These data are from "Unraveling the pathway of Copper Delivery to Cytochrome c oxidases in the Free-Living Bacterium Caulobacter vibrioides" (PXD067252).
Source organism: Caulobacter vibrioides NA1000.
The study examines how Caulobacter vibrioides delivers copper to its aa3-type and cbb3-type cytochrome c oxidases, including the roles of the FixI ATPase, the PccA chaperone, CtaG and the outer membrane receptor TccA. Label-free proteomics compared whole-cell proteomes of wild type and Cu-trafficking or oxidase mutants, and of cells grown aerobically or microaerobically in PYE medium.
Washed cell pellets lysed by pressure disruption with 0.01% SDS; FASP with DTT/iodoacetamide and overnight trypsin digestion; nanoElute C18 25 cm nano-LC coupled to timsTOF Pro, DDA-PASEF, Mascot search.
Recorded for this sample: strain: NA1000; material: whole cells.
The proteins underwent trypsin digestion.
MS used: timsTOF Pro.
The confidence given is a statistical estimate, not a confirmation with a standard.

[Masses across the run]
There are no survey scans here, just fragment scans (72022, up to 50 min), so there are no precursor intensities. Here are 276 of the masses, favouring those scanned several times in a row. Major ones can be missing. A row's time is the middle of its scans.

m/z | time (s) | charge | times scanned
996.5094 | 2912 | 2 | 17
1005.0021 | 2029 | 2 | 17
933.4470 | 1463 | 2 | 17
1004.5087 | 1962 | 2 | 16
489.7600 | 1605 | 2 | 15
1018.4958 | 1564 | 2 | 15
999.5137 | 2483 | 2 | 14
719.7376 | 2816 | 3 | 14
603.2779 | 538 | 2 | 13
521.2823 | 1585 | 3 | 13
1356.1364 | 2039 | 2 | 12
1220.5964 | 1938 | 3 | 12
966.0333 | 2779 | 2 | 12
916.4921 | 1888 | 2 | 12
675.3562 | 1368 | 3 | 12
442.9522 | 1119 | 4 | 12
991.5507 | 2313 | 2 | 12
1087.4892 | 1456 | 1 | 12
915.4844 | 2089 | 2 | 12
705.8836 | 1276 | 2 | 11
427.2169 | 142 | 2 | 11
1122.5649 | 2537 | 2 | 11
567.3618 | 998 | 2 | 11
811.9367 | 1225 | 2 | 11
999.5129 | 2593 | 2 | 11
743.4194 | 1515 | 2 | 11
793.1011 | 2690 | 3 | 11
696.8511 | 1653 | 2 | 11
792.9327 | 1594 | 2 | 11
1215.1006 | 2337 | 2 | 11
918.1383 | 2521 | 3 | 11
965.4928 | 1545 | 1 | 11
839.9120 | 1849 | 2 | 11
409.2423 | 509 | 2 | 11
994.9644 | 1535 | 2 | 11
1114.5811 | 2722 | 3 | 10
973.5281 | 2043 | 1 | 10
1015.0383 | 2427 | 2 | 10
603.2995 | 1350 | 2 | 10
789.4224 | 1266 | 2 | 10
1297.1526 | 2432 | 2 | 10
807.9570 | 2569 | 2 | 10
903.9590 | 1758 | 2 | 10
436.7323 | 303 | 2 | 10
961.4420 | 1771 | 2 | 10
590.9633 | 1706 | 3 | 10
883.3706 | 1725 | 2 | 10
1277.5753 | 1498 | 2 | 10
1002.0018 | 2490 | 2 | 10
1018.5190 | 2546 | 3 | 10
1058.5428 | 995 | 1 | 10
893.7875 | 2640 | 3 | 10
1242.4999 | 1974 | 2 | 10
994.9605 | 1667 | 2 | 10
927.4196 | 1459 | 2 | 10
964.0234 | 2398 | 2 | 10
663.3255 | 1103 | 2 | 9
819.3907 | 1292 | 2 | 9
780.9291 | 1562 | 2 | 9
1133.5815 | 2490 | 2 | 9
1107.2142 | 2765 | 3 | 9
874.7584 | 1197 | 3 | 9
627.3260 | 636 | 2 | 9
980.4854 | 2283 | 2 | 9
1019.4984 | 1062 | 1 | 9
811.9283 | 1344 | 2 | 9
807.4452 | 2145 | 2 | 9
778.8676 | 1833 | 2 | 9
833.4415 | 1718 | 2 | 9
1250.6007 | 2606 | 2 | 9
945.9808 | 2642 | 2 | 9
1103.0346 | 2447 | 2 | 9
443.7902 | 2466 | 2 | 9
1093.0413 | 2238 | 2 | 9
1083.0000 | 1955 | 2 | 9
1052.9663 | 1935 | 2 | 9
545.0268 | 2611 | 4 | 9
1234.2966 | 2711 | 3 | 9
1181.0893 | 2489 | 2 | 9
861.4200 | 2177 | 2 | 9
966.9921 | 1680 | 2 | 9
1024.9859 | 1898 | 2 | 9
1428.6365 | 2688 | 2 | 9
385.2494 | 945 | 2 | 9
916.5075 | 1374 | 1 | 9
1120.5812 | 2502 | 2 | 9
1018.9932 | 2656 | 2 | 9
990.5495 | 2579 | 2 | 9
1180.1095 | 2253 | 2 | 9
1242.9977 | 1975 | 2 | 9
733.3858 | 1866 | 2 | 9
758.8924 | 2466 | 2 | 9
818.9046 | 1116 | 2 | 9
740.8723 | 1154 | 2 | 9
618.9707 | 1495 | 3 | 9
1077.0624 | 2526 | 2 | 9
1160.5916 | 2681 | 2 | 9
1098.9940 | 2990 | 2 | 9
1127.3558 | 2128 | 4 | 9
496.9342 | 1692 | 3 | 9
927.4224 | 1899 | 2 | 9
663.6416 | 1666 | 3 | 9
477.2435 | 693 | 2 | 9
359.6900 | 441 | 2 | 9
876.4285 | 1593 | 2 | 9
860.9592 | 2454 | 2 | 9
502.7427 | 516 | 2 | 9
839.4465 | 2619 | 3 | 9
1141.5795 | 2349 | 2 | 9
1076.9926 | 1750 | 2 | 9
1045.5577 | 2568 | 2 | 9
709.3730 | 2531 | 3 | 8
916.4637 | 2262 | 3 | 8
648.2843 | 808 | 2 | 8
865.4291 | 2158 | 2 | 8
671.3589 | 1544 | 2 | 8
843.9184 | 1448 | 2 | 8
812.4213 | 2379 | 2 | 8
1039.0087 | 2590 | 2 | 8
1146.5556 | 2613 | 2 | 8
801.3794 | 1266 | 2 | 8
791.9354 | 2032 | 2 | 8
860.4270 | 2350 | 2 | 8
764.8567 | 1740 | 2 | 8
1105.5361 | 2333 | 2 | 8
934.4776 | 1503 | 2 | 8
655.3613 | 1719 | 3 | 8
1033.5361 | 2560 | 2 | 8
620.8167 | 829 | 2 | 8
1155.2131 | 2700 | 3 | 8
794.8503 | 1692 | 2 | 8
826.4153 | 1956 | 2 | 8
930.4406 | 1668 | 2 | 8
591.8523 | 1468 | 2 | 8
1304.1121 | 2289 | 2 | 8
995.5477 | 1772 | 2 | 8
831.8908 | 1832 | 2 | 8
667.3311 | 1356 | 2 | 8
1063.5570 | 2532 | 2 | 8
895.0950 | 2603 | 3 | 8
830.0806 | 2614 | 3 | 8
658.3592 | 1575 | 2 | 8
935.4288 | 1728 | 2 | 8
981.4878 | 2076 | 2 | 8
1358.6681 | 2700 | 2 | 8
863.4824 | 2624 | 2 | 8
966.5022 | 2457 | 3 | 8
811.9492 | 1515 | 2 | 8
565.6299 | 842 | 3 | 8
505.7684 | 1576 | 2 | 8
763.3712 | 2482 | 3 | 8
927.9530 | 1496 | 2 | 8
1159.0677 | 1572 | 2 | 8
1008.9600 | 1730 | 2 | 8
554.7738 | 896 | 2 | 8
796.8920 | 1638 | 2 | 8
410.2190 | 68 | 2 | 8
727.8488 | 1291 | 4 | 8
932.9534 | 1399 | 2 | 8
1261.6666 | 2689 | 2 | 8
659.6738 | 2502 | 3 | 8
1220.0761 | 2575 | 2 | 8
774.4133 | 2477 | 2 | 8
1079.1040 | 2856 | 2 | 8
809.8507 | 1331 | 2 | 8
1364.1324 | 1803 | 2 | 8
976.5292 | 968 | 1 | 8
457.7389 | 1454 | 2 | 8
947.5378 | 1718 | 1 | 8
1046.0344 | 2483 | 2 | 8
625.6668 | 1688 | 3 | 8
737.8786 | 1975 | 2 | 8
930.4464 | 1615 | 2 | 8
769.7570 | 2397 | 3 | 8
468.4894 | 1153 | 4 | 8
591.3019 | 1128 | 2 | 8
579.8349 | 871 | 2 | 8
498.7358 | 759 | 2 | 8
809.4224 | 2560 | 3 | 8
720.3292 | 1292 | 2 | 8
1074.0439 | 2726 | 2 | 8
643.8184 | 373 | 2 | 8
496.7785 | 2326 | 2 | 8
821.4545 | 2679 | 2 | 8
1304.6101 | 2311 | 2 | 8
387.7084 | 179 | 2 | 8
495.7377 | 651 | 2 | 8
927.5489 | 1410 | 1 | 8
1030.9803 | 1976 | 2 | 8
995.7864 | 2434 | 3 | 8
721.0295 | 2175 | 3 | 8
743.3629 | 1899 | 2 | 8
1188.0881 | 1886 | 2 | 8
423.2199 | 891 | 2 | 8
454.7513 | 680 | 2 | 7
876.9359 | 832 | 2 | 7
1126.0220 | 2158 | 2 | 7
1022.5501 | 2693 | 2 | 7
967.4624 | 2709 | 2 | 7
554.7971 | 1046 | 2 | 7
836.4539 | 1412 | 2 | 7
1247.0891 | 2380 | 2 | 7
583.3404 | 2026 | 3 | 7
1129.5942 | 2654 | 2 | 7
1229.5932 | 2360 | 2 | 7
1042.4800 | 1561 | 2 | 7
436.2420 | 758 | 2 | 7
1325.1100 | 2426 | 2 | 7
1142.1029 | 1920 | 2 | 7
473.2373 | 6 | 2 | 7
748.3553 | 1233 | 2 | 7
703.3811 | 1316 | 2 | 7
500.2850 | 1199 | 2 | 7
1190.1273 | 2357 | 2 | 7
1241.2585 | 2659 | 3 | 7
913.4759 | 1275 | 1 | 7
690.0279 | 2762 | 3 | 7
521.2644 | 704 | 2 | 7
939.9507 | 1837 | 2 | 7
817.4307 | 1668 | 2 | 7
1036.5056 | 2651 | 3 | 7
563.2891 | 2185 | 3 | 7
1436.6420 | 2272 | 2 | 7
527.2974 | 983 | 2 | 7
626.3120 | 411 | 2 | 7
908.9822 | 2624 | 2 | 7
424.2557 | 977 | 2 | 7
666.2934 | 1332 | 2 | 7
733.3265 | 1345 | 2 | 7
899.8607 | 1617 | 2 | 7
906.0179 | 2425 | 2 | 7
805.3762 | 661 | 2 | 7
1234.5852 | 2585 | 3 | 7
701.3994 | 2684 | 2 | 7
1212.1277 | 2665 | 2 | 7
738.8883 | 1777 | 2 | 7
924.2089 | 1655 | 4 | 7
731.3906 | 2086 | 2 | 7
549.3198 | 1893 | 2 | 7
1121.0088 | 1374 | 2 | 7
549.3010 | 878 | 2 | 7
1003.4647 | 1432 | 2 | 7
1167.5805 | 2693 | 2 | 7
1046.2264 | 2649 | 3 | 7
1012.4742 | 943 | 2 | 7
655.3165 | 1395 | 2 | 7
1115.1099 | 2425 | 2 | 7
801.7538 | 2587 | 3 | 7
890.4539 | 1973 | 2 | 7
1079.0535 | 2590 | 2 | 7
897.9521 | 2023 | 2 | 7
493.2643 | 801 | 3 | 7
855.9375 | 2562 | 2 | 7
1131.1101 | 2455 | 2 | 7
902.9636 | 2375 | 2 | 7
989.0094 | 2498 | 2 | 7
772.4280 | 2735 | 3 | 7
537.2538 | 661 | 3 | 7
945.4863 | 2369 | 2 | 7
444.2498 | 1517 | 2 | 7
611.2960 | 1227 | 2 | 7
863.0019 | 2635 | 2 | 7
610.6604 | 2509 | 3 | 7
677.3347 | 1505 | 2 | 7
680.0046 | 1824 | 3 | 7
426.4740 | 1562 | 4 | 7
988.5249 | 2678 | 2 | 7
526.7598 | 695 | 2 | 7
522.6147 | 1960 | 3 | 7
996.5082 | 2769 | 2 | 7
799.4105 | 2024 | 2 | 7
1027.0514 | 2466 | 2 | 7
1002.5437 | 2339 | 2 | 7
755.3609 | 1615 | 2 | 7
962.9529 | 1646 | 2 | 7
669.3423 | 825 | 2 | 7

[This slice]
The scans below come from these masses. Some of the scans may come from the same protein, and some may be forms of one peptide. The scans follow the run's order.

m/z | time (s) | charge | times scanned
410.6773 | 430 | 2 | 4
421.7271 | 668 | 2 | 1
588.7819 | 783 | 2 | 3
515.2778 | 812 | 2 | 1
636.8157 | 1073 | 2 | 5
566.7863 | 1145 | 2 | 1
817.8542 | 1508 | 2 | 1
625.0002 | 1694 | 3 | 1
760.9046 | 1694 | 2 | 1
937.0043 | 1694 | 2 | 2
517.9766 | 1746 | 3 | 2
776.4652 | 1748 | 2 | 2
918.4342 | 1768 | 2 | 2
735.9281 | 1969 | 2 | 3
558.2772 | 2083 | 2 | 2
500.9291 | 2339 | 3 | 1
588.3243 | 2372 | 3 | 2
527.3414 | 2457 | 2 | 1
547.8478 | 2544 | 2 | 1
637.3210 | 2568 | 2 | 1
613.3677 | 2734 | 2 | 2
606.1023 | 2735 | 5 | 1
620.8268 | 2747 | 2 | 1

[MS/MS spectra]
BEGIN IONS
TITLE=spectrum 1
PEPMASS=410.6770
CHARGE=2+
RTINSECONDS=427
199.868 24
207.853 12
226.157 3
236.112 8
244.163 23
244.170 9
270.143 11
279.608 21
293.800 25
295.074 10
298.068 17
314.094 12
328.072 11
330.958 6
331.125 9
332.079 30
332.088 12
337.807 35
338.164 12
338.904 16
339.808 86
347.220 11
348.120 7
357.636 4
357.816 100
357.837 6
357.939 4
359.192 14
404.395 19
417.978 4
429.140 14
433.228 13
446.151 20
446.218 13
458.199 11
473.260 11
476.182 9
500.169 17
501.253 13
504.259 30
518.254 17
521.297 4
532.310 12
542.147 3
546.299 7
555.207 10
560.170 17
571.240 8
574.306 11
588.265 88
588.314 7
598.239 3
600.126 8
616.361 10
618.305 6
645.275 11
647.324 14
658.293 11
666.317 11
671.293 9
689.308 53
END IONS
Rank 1: MTNDDPK
Conf.: 95%
Protein: Disulfide bond formation protein B (CCNA_02279, A0A0H3CBN9)
Identified fragments: {"y2-H2O": 226.157, "y2": 244.163, "int(TND)": 331.125, "y3": 359.192, "int(TNDD)": 446.151, "b5-NH3": 560.170, "y5-NH3": 571.240, "y5": 588.265, "y6-H2O": 671.293, "y6": 689.308}

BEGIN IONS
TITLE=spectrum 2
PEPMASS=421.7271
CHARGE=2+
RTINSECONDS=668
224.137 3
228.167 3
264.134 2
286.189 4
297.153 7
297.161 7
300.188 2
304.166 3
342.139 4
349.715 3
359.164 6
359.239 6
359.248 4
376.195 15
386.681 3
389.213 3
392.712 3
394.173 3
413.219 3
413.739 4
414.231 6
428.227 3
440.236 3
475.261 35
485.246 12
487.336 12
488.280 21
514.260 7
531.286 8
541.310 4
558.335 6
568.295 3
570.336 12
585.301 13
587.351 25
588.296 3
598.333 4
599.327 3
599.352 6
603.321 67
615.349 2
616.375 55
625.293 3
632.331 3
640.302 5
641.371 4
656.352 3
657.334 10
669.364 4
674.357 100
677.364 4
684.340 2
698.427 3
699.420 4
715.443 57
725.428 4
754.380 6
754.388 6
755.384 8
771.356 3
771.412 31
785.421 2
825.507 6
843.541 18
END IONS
Rank 1: APAQVNSR
Conf.: 99%
Protein: Cell division coordinator CpoB (ybgF, A0A0H3CBB8)
Identified fragments: {"y3-NH3": 359.164, "y3": 376.195, "p-NH3^2+": 413.219, "y4": 475.261, "y5": 603.321, "y6-H2O": 656.352, "y6-NH3": 657.334, "y6": 674.357, "y7-NH3": 754.388, "y7": 771.412}

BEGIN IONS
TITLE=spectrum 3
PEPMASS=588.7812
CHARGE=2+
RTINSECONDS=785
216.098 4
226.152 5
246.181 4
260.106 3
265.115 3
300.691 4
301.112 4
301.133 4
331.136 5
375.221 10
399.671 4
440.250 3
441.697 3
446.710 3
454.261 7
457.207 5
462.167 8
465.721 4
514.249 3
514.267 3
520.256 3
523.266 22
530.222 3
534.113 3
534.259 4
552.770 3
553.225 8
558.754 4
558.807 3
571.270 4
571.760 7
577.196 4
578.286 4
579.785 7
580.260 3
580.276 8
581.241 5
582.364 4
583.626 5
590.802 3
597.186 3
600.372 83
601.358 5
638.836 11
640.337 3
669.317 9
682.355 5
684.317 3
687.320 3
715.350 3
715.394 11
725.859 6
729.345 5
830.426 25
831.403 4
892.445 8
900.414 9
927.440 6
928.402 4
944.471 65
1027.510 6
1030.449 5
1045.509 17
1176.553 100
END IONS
Relative to scan 1, the neutral mass is about 356.21 Da heavier. Shifted by that mass: scan 1's y2 to 600.372 (y5 here), y3 to 715.394 (y6 here), y5 to 944.471 (y8 here), y6 to 1045.509 (y9 here).
Rank 1: MTNDDPKVEK
Conf.: 99%
Protein: Disulfide bond formation protein B (CCNA_02279, A0A0H3CBN9)
Identified fragments: {"int(TN)": 216.098, "y5^2+": 300.691, "y3": 375.221, "int(DPKV)": 440.250, "b4": 462.167, "y9-H2O^2+": 514.249, "y9^2+": 523.266, "b5": 577.196, "p-H2O^2+": 579.785, "p-NH3^2+": 580.276, "y5-H2O": 582.364, "y5": 600.372, "y6": 715.394, "y7": 830.426, "y8-NH3": 927.440, "y8": 944.471, "y9-H2O": 1027.510, "b9": 1030.449, "y9": 1045.509, "p": 1176.553}

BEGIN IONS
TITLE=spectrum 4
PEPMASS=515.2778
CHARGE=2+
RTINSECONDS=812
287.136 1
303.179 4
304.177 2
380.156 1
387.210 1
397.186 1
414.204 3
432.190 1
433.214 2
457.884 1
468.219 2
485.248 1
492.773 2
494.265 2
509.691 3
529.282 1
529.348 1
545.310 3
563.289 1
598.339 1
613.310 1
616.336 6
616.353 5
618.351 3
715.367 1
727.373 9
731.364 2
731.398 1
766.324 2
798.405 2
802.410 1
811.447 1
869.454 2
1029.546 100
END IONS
Rank 1: ARADALEQR
Conf.: 99%
Protein: Cell division coordinator CpoB (ybgF, A0A0H3CBB8)
Identified fragments: {"y2": 303.179, "b4-NH3": 397.186, "b4": 414.204, "b5-NH3": 468.219, "b5": 485.248, "y4": 545.310, "b6": 598.339, "y5": 616.336, "b7": 727.373, "y6": 731.364, "y7": 802.410, "p": 1029.546}

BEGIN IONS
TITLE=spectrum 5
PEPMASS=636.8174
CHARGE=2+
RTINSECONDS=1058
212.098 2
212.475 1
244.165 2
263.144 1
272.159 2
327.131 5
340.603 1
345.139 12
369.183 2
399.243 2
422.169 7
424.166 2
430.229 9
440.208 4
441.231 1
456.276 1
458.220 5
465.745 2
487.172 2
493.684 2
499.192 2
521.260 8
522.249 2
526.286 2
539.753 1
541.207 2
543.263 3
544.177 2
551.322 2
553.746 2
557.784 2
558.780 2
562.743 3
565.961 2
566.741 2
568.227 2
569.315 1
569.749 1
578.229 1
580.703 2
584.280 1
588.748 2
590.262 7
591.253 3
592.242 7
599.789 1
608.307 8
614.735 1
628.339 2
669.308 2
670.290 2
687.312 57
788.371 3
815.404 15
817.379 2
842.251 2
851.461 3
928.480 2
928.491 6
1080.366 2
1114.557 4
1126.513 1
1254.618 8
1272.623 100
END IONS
Rank 1: GTADIKPPAC(cam)DK
Conf.: 99%
Protein: Disulfide bond formation protein B (CCNA_02279, A0A0H3CBN9)
Identified fragments: {"b4-H2O": 327.131, "b4": 345.139, "y3": 422.169, "a5": 430.229, "b5-H2O": 440.208, "b5": 458.220, "int(PPAC(cam)D)": 541.207, "y10^2+": 557.784, "y5": 590.262, "y11-NH3^2+": 599.789, "y11^2+": 608.307, "y6-H2O": 669.308, "y6-NH3": 670.290, "y6": 687.312, "y7": 815.404, "b9": 851.461, "y8": 928.491, "y10": 1114.557, "b11": 1126.513, "p": 1272.623}

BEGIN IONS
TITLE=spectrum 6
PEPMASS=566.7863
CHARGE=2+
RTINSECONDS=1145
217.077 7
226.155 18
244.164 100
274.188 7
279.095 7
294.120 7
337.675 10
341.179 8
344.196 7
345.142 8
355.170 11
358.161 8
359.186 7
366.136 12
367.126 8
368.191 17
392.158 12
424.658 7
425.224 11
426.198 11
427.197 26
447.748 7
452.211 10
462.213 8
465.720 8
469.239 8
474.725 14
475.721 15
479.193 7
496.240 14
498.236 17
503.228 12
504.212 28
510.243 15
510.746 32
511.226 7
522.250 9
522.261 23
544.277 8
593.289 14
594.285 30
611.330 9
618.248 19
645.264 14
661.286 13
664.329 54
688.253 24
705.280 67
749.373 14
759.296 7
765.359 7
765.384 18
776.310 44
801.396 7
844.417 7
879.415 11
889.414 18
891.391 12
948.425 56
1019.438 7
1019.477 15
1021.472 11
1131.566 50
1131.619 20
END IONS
Rank 1: none found

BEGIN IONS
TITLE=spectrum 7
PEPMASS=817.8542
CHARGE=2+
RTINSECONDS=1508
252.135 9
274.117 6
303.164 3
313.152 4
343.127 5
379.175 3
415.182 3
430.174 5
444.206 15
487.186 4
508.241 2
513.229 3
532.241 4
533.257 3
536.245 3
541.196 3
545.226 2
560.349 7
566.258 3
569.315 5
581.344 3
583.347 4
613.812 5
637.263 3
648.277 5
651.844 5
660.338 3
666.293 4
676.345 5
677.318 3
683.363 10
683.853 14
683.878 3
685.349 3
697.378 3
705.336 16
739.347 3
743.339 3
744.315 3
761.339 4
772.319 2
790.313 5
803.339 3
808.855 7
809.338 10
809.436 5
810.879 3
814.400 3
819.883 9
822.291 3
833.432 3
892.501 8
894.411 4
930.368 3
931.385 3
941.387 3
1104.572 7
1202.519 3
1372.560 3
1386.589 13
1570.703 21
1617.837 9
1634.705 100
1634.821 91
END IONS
Rank 1: TFWENHDPTQGM(ox)R
Conf.: 90%
Protein: Peptide methionine sulfoxide reductase MsrA 1 (msrA1, Q9A9I6)
Identified fragments: {"y3": 379.175, "y9^2+": 536.245, "b11-H2O^2+": 648.277, "y6": 705.336, "y7-NH3": 803.339, "p-H2O^2+": 808.855, "p-NH3^2+": 809.338, "b7": 930.368, "y11": 1386.589, "p": 1634.705}

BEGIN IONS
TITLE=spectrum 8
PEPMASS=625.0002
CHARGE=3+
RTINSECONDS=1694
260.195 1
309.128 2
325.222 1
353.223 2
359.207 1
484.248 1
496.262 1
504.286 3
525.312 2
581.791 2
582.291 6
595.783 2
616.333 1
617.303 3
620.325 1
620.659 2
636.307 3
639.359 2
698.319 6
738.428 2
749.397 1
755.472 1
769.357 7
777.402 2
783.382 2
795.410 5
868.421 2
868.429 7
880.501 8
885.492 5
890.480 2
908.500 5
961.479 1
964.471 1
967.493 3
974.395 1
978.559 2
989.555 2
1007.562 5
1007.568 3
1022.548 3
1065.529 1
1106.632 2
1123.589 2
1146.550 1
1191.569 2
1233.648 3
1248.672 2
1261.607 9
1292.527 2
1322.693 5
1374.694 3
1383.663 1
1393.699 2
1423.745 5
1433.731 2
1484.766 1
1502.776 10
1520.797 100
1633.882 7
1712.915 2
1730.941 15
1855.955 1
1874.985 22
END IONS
Rank 1: AAPIPTAQTHFVNGHALK
Conf.: 90%
Protein: Peptide methionine sulfoxide reductase MsrA 1 (msrA1, Q9A9I6)
Identified fragments: {"y2": 260.195, "a4": 325.222, "b4": 353.223, "y5": 525.312, "int(PTAQTH)": 636.307, "y6": 639.359, "y7": 738.428, "y8": 885.492, "y9": 1022.548, "y10": 1123.589, "y11-H2O": 1233.648, "y12": 1322.693, "y13": 1423.745, "y14-H2O": 1502.776, "y14": 1520.797, "y15": 1633.882, "y16-H2O": 1712.915, "y16": 1730.941}
Likely also present: KRPYYSIVVADSHSPR/3 at m/z 625.66, with y4 496.262, y6 698.319, y7 769.357, b6 795.410, y8 868.429, b7 908.500, y9 967.493, b8 1007.568, b9 1106.632

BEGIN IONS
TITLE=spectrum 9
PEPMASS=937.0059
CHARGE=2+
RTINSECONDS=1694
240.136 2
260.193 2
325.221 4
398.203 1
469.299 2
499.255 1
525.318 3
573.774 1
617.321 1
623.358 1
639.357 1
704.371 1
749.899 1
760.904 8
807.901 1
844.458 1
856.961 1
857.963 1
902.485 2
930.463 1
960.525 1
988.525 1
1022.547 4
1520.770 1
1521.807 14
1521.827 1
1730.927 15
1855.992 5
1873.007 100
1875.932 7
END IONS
The same neutral mass as scan 8, in a different charge state and at about the same time. Shared peaks include that scan's y2, y5, y6, y9, y14 and y16.
Rank 1: AAPIPTAQTHFVNGHALK
Conf.: 90%
Protein: Peptide methionine sulfoxide reductase MsrA 1 (msrA1, Q9A9I6)
Identified fragments: {"b3": 240.136, "y2": 260.193, "int(PTAQ)": 398.203, "y5": 525.318, "y11-H2O^2+": 617.321, "y6": 639.357, "y14^2+": 760.904, "y16-H2O^2+": 856.961, "a10": 960.525, "b10": 988.525, "y9": 1022.547, "y14": 1520.770, "y16": 1730.927, "p": 1873.007}

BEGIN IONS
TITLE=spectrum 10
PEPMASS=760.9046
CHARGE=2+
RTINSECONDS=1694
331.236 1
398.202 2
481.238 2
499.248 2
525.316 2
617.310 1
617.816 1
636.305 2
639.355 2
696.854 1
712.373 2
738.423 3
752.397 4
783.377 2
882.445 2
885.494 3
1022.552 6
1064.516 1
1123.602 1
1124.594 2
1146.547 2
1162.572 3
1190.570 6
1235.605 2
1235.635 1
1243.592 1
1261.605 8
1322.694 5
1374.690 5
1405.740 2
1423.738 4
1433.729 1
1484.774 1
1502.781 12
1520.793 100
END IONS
Against scan 8, the neutral mass is about 352.18 Da lighter. Recurring here: that scan's y5, y6, y7, y8, y9, y10, y12 and y13.
Rank 1: PTAQTHFVNGHALK
Conf.: 99%
Protein: Peptide methionine sulfoxide reductase MsrA 1 (msrA1, Q9A9I6)
Identified fragments: {"y3": 331.236, "b4": 398.202, "b5-H2O": 481.238, "b5": 499.248, "y5": 525.316, "y11-NH3^2+": 617.816, "b6": 636.305, "y6": 639.355, "y13^2+": 712.373, "y7": 738.423, "b7": 783.377, "b8": 882.445, "y8": 885.494, "y9": 1022.552, "y10": 1123.602, "a11": 1162.572, "b11": 1190.570, "b12-H2O": 1243.592, "b12": 1261.605, "y12": 1322.694, "b13": 1374.690, "y13-H2O": 1405.740, "y13": 1423.738, "p": 1520.793}

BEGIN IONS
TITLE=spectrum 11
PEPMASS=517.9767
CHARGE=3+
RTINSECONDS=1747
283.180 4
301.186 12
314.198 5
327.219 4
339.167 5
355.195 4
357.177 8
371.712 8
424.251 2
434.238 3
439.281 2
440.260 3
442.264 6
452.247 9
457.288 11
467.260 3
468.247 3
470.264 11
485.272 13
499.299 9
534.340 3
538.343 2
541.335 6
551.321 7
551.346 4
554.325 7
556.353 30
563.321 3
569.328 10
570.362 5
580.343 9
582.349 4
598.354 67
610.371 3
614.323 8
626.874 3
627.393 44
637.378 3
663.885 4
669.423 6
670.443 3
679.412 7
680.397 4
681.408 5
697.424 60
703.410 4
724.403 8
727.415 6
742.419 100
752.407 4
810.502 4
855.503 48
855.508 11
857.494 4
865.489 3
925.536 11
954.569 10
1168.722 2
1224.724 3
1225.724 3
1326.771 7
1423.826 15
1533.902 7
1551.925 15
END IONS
Rank 1: KPTGTLVLDAVRPGK
Conf.: 99%
Protein: ferredoxin--NADP(+) reductase (CCNA_03314, A0A0H3CCT2)
Identified fragments: {"y3": 301.186, "y6^2+": 314.198, "int(PTGT)": 357.177, "y7^2+": 371.712, "y4-NH3": 440.260, "y4": 457.288, "b5-H2O": 467.260, "b5-NH3": 468.247, "int(PTGTL)": 470.264, "b5": 485.272, "y5": 556.353, "int(PTGTLV)": 569.328, "a6": 570.362, "b6-H2O": 580.343, "b6": 598.354, "y6-NH3": 610.371, "y6": 627.393, "y13^2+": 663.885, "a7": 669.423, "b7-H2O": 679.412, "b7-NH3": 680.397, "b7": 697.424, "b14^2+": 703.410, "y7-H2O": 724.403, "y7": 742.419, "b8": 810.502, "y8": 855.503, "b9": 925.536, "y9": 954.569, "y12": 1225.724, "y13": 1326.771, "y14": 1423.826, "p": 1551.925}

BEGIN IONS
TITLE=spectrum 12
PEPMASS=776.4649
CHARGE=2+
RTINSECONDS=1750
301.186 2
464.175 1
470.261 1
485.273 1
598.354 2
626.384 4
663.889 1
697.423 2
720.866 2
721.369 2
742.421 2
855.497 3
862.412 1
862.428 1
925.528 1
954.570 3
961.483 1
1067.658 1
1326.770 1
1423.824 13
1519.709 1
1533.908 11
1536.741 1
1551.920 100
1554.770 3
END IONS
Same neutral mass as scan 11, at another charge and at about the same time. Shared peaks include that scan's b9, y3, y7, y8, y9, y13, y13^2+ and y14.
Rank 1: KPTGTLVLDAVRPGK
Conf.: 99%
Protein: ferredoxin--NADP(+) reductase (CCNA_03314, A0A0H3CCT2)
Identified fragments: {"y3": 301.186, "int(PTGTL)": 470.261, "b5": 485.273, "b6": 598.354, "y13^2+": 663.889, "b7": 697.423, "y7": 742.421, "y8": 855.497, "b9": 925.528, "y9": 954.570, "y10": 1067.658, "y13": 1326.770, "y14": 1423.824, "p": 1551.920}

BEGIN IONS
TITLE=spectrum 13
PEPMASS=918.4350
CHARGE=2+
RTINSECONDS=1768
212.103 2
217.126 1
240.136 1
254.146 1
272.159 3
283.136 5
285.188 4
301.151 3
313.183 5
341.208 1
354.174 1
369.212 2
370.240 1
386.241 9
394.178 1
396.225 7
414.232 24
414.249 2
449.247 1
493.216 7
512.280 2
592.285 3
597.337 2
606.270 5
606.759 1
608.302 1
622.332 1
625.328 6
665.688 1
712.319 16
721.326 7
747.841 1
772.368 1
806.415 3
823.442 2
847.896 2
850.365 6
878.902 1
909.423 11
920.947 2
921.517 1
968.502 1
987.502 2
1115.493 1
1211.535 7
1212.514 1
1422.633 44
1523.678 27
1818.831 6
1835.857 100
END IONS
Rank 1: AAGITPNPTYEEVC(cam)TGR
Conf.: 99%
Protein: Peptide methionine sulfoxide reductase MsrA 1 (msrA1, Q9A9I6)
Identified fragments: {"int(PN)": 212.103, "int(GIT)": 272.159, "b4": 313.183, "int(GITP)": 369.212, "a5": 386.241, "b5-H2O": 396.225, "b5": 414.232, "y4": 493.216, "y5": 592.285, "a7": 597.337, "y10^2+": 606.270, "b7-NH3": 608.302, "b7": 625.328, "y6": 721.326, "b9-NH3": 806.415, "b9": 823.442, "y7": 850.365, "p-H2O^2+": 909.423, "y10": 1211.535, "y12": 1422.633, "y13": 1523.678, "p": 1835.857}

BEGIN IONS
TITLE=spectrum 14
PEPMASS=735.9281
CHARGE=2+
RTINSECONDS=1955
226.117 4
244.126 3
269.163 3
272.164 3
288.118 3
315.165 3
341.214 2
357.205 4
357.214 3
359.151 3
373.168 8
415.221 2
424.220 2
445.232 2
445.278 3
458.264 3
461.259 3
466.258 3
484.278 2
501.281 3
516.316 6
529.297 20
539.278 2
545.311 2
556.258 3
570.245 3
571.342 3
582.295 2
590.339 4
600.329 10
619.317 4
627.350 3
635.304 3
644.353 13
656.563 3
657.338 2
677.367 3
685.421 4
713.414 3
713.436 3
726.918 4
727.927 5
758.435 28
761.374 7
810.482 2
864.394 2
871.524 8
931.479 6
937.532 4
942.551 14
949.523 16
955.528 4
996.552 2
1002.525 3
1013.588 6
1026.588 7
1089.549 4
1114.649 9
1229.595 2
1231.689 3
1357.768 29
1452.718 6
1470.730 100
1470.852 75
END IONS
Rank 1: IKDTAALLEAQGLK
Conf.: 99%
Protein: ferredoxin--NADP(+) reductase (CCNA_03314, A0A0H3CCT2)
Identified fragments: {"int(DTA)": 288.118, "b3": 357.214, "y4": 445.278, "b4": 458.264, "y5": 516.316, "b5": 529.297, "b6": 600.329, "y6-H2O": 627.350, "a7": 685.421, "b7": 713.414, "p-H2O^2+": 726.918, "y7": 758.435, "y8": 871.524, "b9-H2O": 937.532, "y9": 942.551, "b9": 955.528, "y10": 1013.588, "b10": 1026.588, "y11": 1114.649, "y13": 1357.768, "p": 1470.852}

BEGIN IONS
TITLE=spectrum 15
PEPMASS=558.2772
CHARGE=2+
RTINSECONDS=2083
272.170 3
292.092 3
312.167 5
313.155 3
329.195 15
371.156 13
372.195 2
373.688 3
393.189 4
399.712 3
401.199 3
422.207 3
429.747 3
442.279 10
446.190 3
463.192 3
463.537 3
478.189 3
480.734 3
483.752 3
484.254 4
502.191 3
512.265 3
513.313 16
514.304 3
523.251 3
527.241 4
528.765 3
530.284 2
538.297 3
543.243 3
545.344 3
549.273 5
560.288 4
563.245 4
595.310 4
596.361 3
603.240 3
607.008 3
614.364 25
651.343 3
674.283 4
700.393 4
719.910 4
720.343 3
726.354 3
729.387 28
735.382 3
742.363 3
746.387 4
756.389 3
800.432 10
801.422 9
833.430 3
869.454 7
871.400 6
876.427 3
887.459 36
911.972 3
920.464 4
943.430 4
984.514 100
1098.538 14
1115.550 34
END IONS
Rank 1: MPSADTALPGR
Conf.: 99%
Protein: Peptide methionine sulfoxide reductase MsrA 1 (msrA1, Q9A9I6)
Identified fragments: {"y3-NH3": 312.167, "y3": 329.195, "int(PSAD)": 371.156, "y4": 442.279, "y10-H2O^2+": 483.752, "y10-NH3^2+": 484.254, "b5": 502.191, "y5": 513.313, "int(PSADTA)": 543.243, "p-H2O^2+": 549.273, "y6-H2O": 596.361, "b6": 603.240, "y6": 614.364, "b7": 674.283, "y7": 729.387, "y8": 800.432, "y9-H2O": 869.454, "y9": 887.459, "y10": 984.514, "p": 1115.550}

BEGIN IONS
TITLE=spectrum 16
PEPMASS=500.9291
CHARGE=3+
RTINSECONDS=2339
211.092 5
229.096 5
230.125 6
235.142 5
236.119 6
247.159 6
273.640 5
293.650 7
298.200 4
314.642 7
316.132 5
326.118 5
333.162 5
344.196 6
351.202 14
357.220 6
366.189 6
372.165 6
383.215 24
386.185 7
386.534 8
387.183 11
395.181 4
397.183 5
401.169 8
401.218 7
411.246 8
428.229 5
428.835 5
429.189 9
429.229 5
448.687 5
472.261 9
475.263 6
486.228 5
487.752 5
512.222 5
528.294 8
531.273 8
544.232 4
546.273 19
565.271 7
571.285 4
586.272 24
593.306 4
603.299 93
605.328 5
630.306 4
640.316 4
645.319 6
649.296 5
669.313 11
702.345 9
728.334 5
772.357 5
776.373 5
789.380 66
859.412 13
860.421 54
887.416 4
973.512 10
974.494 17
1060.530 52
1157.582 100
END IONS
Rank 1: LVMPSLAWGYHAR
Conf.: 99%
Protein: ATP-grasp domain protein (CCNA_03848, A0A0H3CDC5)
Identified fragments: {"y4^2+": 273.640, "int(MPS)": 316.132, "b3": 344.196, "y3-NH3": 366.189, "int(YHA)": 372.165, "y3": 383.215, "y10^3+": 386.534, "int(LAWG)": 428.229, "int(GYHA)": 429.189, "b5": 528.294, "int(WGYH)": 544.232, "y4": 546.273, "y5-NH3": 586.272, "y5": 603.299, "y6-NH3": 772.357, "y6": 789.380, "y7": 860.421, "y8": 973.512, "y9": 1060.530, "y10": 1157.582}

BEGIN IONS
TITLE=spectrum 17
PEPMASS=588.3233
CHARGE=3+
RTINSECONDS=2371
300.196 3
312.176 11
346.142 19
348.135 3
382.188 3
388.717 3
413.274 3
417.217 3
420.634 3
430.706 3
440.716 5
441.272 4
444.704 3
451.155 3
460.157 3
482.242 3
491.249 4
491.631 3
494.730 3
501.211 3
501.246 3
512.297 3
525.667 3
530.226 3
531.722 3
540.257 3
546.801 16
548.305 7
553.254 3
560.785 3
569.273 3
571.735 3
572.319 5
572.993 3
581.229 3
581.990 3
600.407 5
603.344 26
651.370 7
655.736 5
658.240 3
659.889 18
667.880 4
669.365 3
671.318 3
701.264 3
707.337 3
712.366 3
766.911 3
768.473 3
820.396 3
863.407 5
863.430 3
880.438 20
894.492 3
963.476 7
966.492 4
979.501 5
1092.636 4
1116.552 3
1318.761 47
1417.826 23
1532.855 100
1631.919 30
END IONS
Rank 1: MVDVLLLVPARDEHR
Conf.: 99%
Protein: ATP-grasp domain protein (CCNA_03848, A0A0H3CDC5)
Identified fragments: {"y2": 312.176, "b3": 346.142, "y7^2+": 440.716, "int(DVLL)": 441.272, "y9^2+": 546.801, "y10^2+": 603.344, "y11-NH3^2+": 651.370, "y11^2+": 659.889, "y7-NH3": 863.407, "y7": 880.438, "y8": 979.501, "y11": 1318.761, "y12": 1417.826, "y13": 1532.855, "y14": 1631.919}

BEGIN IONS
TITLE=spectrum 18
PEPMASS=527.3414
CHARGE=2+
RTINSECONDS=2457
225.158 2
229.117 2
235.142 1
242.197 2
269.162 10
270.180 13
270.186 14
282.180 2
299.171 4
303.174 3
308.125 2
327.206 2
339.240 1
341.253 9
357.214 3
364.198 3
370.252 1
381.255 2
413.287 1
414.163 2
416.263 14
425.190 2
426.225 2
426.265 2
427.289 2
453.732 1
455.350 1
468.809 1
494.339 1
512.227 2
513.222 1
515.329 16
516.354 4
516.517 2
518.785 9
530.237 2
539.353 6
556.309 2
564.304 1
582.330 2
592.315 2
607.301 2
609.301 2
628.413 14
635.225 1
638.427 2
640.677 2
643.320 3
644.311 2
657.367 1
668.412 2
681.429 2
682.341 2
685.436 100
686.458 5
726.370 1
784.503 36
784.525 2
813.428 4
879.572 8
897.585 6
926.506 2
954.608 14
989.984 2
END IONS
Rank 1: VGLVGLVLQR
Conf.: 99%
Protein: Disulfide bond formation protein B (CCNA_02279, A0A0H3CBN9)
Identified fragments: {"b3": 270.180, "y2": 303.174, "y3": 416.263, "b5": 426.265, "y4": 515.329, "b6": 539.353, "y5": 628.413, "b7": 638.427, "y6-NH3": 668.412, "y6": 685.436, "y7": 784.503, "b9": 879.572, "y8": 897.585, "y9": 954.608}

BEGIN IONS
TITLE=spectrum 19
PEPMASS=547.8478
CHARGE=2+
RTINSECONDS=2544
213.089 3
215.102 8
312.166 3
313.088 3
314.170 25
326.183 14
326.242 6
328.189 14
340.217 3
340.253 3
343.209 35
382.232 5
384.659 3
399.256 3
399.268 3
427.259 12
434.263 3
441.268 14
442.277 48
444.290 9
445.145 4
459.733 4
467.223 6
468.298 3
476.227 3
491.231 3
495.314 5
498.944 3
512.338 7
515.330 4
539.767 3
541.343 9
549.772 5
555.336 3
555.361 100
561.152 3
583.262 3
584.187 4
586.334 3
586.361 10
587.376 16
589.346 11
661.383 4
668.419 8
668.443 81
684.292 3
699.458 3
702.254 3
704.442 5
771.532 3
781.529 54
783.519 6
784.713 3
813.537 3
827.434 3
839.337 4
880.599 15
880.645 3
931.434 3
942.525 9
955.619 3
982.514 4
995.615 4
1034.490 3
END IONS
Rank 1: VDVLLLVPAR
Conf.: 99%
Protein: ATP-grasp domain protein (CCNA_03848, A0A0H3CDC5)
Identified fragments: {"b2": 215.102, "b3": 314.170, "y3-NH3": 326.183, "int(VLL)": 326.242, "int(DVL)": 328.189, "y3": 343.209, "b4": 427.259, "int(DVLL)": 441.268, "y4": 442.277, "y5": 555.361, "y6": 668.443, "y7": 781.529, "y8": 880.599, "y9": 995.615}

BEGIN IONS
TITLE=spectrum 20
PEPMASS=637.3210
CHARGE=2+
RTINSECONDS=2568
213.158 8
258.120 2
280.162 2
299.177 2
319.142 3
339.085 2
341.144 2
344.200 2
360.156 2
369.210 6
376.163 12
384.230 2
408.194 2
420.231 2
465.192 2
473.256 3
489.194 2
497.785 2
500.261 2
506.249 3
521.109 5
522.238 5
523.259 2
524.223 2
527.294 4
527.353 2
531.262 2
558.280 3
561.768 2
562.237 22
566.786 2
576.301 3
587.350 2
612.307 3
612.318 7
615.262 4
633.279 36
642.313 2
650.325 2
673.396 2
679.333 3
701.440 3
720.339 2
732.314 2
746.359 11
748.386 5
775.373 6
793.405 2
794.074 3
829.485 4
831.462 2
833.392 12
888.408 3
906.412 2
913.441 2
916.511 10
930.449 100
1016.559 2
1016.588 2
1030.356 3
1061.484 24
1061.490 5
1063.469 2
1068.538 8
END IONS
Relative to scan 16, the neutral mass is about 227.14 Da lighter. The peaks in common include that scan's b3. Shifted by that mass: scan 16's y4 to 319.142 (y2 here), y5 to 376.163 (y3 here), y6 to 562.237 (y4 here), y7 to 633.279 (y5 here), y8 to 746.359 (y6 here).
Rank 1: LVMPSLAWGYH
Conf.: 99%
Protein: ATP-grasp domain protein (CCNA_03848, A0A0H3CDC5)
Identified fragments: {"b2": 213.158, "y2": 319.142, "b3": 344.200, "int(PSLA)": 369.210, "y3": 376.163, "y7-H2O^2+": 408.194, "y9-H2O^2+": 522.238, "y4": 562.237, "int(PSLAWG)": 612.318, "y5": 633.279, "y6": 746.359, "y7": 833.392, "y8": 930.449, "y9": 1061.490}

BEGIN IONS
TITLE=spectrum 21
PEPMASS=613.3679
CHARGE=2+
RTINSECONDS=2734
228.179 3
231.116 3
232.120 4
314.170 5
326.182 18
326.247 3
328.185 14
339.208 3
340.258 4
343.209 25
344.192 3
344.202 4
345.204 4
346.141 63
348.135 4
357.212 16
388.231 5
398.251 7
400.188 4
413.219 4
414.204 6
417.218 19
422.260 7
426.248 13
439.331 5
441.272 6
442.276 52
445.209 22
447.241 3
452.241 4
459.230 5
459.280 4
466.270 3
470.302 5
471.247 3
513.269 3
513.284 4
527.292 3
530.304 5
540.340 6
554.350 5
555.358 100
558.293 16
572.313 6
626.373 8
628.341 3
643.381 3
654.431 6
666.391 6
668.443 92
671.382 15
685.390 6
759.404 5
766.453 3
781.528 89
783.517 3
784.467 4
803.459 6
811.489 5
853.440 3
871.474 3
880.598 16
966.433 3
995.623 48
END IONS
Compared with scan 19, this peptide measures about 131.04 Da heavier. The peaks in common include that scan's y3, y4, y5, y6, y7, y8 and y9. Shifted by that mass: that scan's b2 to 346.141 (b3 here), b3 to 445.209 (b4 here), b4 to 558.293 (b5 here).
Rank 1: MVDVLLLVPAR
Conf.: 99%
Protein: ATP-grasp domain protein (CCNA_03848, A0A0H3CDC5)
Identified fragments: {"b2": 231.116, "int(VDV)": 314.170, "y3-NH3": 326.182, "int(DVL)": 328.185, "int(LLL)": 340.258, "y3": 343.209, "b3": 346.141, "a4": 417.218, "int(DVLL)": 441.272, "y4": 442.276, "b4": 445.209, "y5": 555.358, "b5": 558.293, "a6": 643.381, "y6": 668.443, "b6": 671.382, "b7-H2O": 766.453, "y7": 781.528, "b7": 784.467, "y8": 880.598, "y9": 995.623}

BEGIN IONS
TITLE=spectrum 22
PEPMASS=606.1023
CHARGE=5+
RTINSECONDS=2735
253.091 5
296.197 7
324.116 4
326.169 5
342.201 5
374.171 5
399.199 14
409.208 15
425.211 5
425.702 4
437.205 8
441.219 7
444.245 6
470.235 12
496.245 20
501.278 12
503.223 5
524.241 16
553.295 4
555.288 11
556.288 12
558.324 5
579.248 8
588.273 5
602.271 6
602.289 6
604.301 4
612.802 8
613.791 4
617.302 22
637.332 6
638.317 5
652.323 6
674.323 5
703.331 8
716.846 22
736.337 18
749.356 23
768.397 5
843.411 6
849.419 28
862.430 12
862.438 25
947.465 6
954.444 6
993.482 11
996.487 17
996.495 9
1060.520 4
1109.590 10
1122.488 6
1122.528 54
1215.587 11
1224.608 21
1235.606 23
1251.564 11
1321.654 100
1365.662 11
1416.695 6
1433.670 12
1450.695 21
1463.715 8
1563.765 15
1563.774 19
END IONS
Rank 1: GLDHTPQLMELEVIEPDLFLEHAHDK
Conf.: 99%
Protein: ATP-grasp domain protein (CCNA_03848, A0A0H3CDC5)
Identified fragments: {"int(DH)": 253.091, "int(PDL)": 326.169, "int(LEV)": 342.201, "int(LME)": 374.171, "y3": 399.199, "y7^2+": 425.211, "y11^3+": 441.219, "y4": 470.235, "b5": 524.241, "y9^2+": 555.288, "y10^2+": 612.802, "y11-H2O^2+": 652.323, "b12-NH3^2+": 674.323, "y12-H2O^2+": 716.846, "y6": 736.337, "b7": 749.356, "y7": 849.419, "b8": 862.438, "b9": 993.482, "y8": 996.487, "b10": 1122.528, "y10": 1224.608, "b11": 1235.606, "y11": 1321.654, "y12-NH3": 1433.670, "y12": 1450.695, "b13": 1463.715, "y13": 1563.774}

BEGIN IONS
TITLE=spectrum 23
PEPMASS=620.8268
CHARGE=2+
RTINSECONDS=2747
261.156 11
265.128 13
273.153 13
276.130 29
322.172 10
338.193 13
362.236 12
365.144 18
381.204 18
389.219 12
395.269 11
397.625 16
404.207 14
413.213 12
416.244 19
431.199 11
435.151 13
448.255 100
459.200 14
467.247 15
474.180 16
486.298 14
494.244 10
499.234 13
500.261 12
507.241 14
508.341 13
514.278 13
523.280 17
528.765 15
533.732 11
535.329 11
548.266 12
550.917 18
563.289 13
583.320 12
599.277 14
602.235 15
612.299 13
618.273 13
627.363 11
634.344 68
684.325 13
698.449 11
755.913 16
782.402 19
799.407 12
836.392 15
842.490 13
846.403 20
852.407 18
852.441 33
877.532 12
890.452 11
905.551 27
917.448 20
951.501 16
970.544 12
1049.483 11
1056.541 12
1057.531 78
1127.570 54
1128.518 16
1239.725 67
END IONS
Rank 1: IAGFAFWPFGK
Conf.: 99%
Protein: Inner membrane protein YccF (CCNA_02196, A0A0H3CBF4)
Identified fragments: {"b4": 389.219, "y4": 448.255, "y8^2+": 500.261, "y9^2+": 528.765, "y5": 634.344, "y7": 852.441, "b8": 890.452, "y9": 1056.541, "y10": 1127.570}

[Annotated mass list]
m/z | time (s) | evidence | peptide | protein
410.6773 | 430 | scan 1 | MTNDDPK | Disulfide bond formation protein B (A0A0H3CBN9)
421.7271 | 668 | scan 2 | APAQVNSR | ybgF
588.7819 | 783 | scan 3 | MTNDDPKVEK | Disulfide bond formation protein B (A0A0H3CBN9)
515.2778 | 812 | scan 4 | ARADALEQR | ybgF
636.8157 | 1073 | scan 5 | GTADIKPPAC(cam)DK | Disulfide bond formation protein B (A0A0H3CBN9)
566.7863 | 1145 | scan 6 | unknown | -
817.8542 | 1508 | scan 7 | TFWENHDPTQGM(ox)R | msrA1
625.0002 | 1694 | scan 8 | AAPIPTAQTHFVNGHALK | msrA1
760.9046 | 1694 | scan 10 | PTAQTHFVNGHALK | msrA1
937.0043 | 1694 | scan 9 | AAPIPTAQTHFVNGHALK | msrA1
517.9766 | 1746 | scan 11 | KPTGTLVLDAVRPGK | ferredoxin--NADP(+) reductase (A0A0H3CCT2)
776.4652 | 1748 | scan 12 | KPTGTLVLDAVRPGK | ferredoxin--NADP(+) reductase (A0A0H3CCT2)
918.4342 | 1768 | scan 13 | AAGITPNPTYEEVC(cam)TGR | msrA1
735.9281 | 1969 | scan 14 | IKDTAALLEAQGLK | ferredoxin--NADP(+) reductase (A0A0H3CCT2)
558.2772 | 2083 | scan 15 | MPSADTALPGR | msrA1
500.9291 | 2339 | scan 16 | LVMPSLAWGYHAR | ATP-grasp domain protein (A0A0H3CDC5)
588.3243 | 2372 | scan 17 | MVDVLLLVPARDEHR | ATP-grasp domain protein (A0A0H3CDC5)
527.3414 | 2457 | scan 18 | VGLVGLVLQR | Disulfide bond formation protein B (A0A0H3CBN9)
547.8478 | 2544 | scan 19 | VDVLLLVPAR | ATP-grasp domain protein (A0A0H3CDC5)
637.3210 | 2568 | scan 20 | LVMPSLAWGYH | ATP-grasp domain protein (A0A0H3CDC5)
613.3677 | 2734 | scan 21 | MVDVLLLVPAR | ATP-grasp domain protein (A0A0H3CDC5)
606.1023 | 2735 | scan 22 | GLDHTPQLMELEVIEPDLFLEHAHDK | ATP-grasp domain protein (A0A0H3CDC5)
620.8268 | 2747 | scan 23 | IAGFAFWPFGK | Inner membrane protein YccF (A0A0H3CBF4)

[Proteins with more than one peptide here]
- Scans 1, 3, 5 and 18: 4 peptides of Disulfide bond formation protein B (CCNA_02279, A0A0H3CBN9). These scans cover residues 1-10, 92-101 and 161-172 of its 209 residues.
- Scans 2 and 4: 2 peptides of Cell division coordinator CpoB (ybgF, A0A0H3CBB8). These scans cover residues 114-122 and 266-273 of its 284 residues.
- Scans 7, 8, 9, 10, 13 and 15: 5 peptides of Peptide methionine sulfoxide reductase MsrA 1 (msrA1, Q9A9I6). These scans cover residues 10-38, 76-92 and 116-128 of its 217 residues.
- Scans 11, 12 and 14: 2 peptides of ferredoxin--NADP(+) reductase (CCNA_03314, A0A0H3CCT2). These scans cover residues 146-160 and 279-292 of its 310 residues.
- Scans 16, 17, 19, 20, 21 and 22: 6 peptides of ATP-grasp domain protein (CCNA_03848, A0A0H3CDC5). These scans cover residues 1-15, 54-66 and 247-272 of its 285 residues.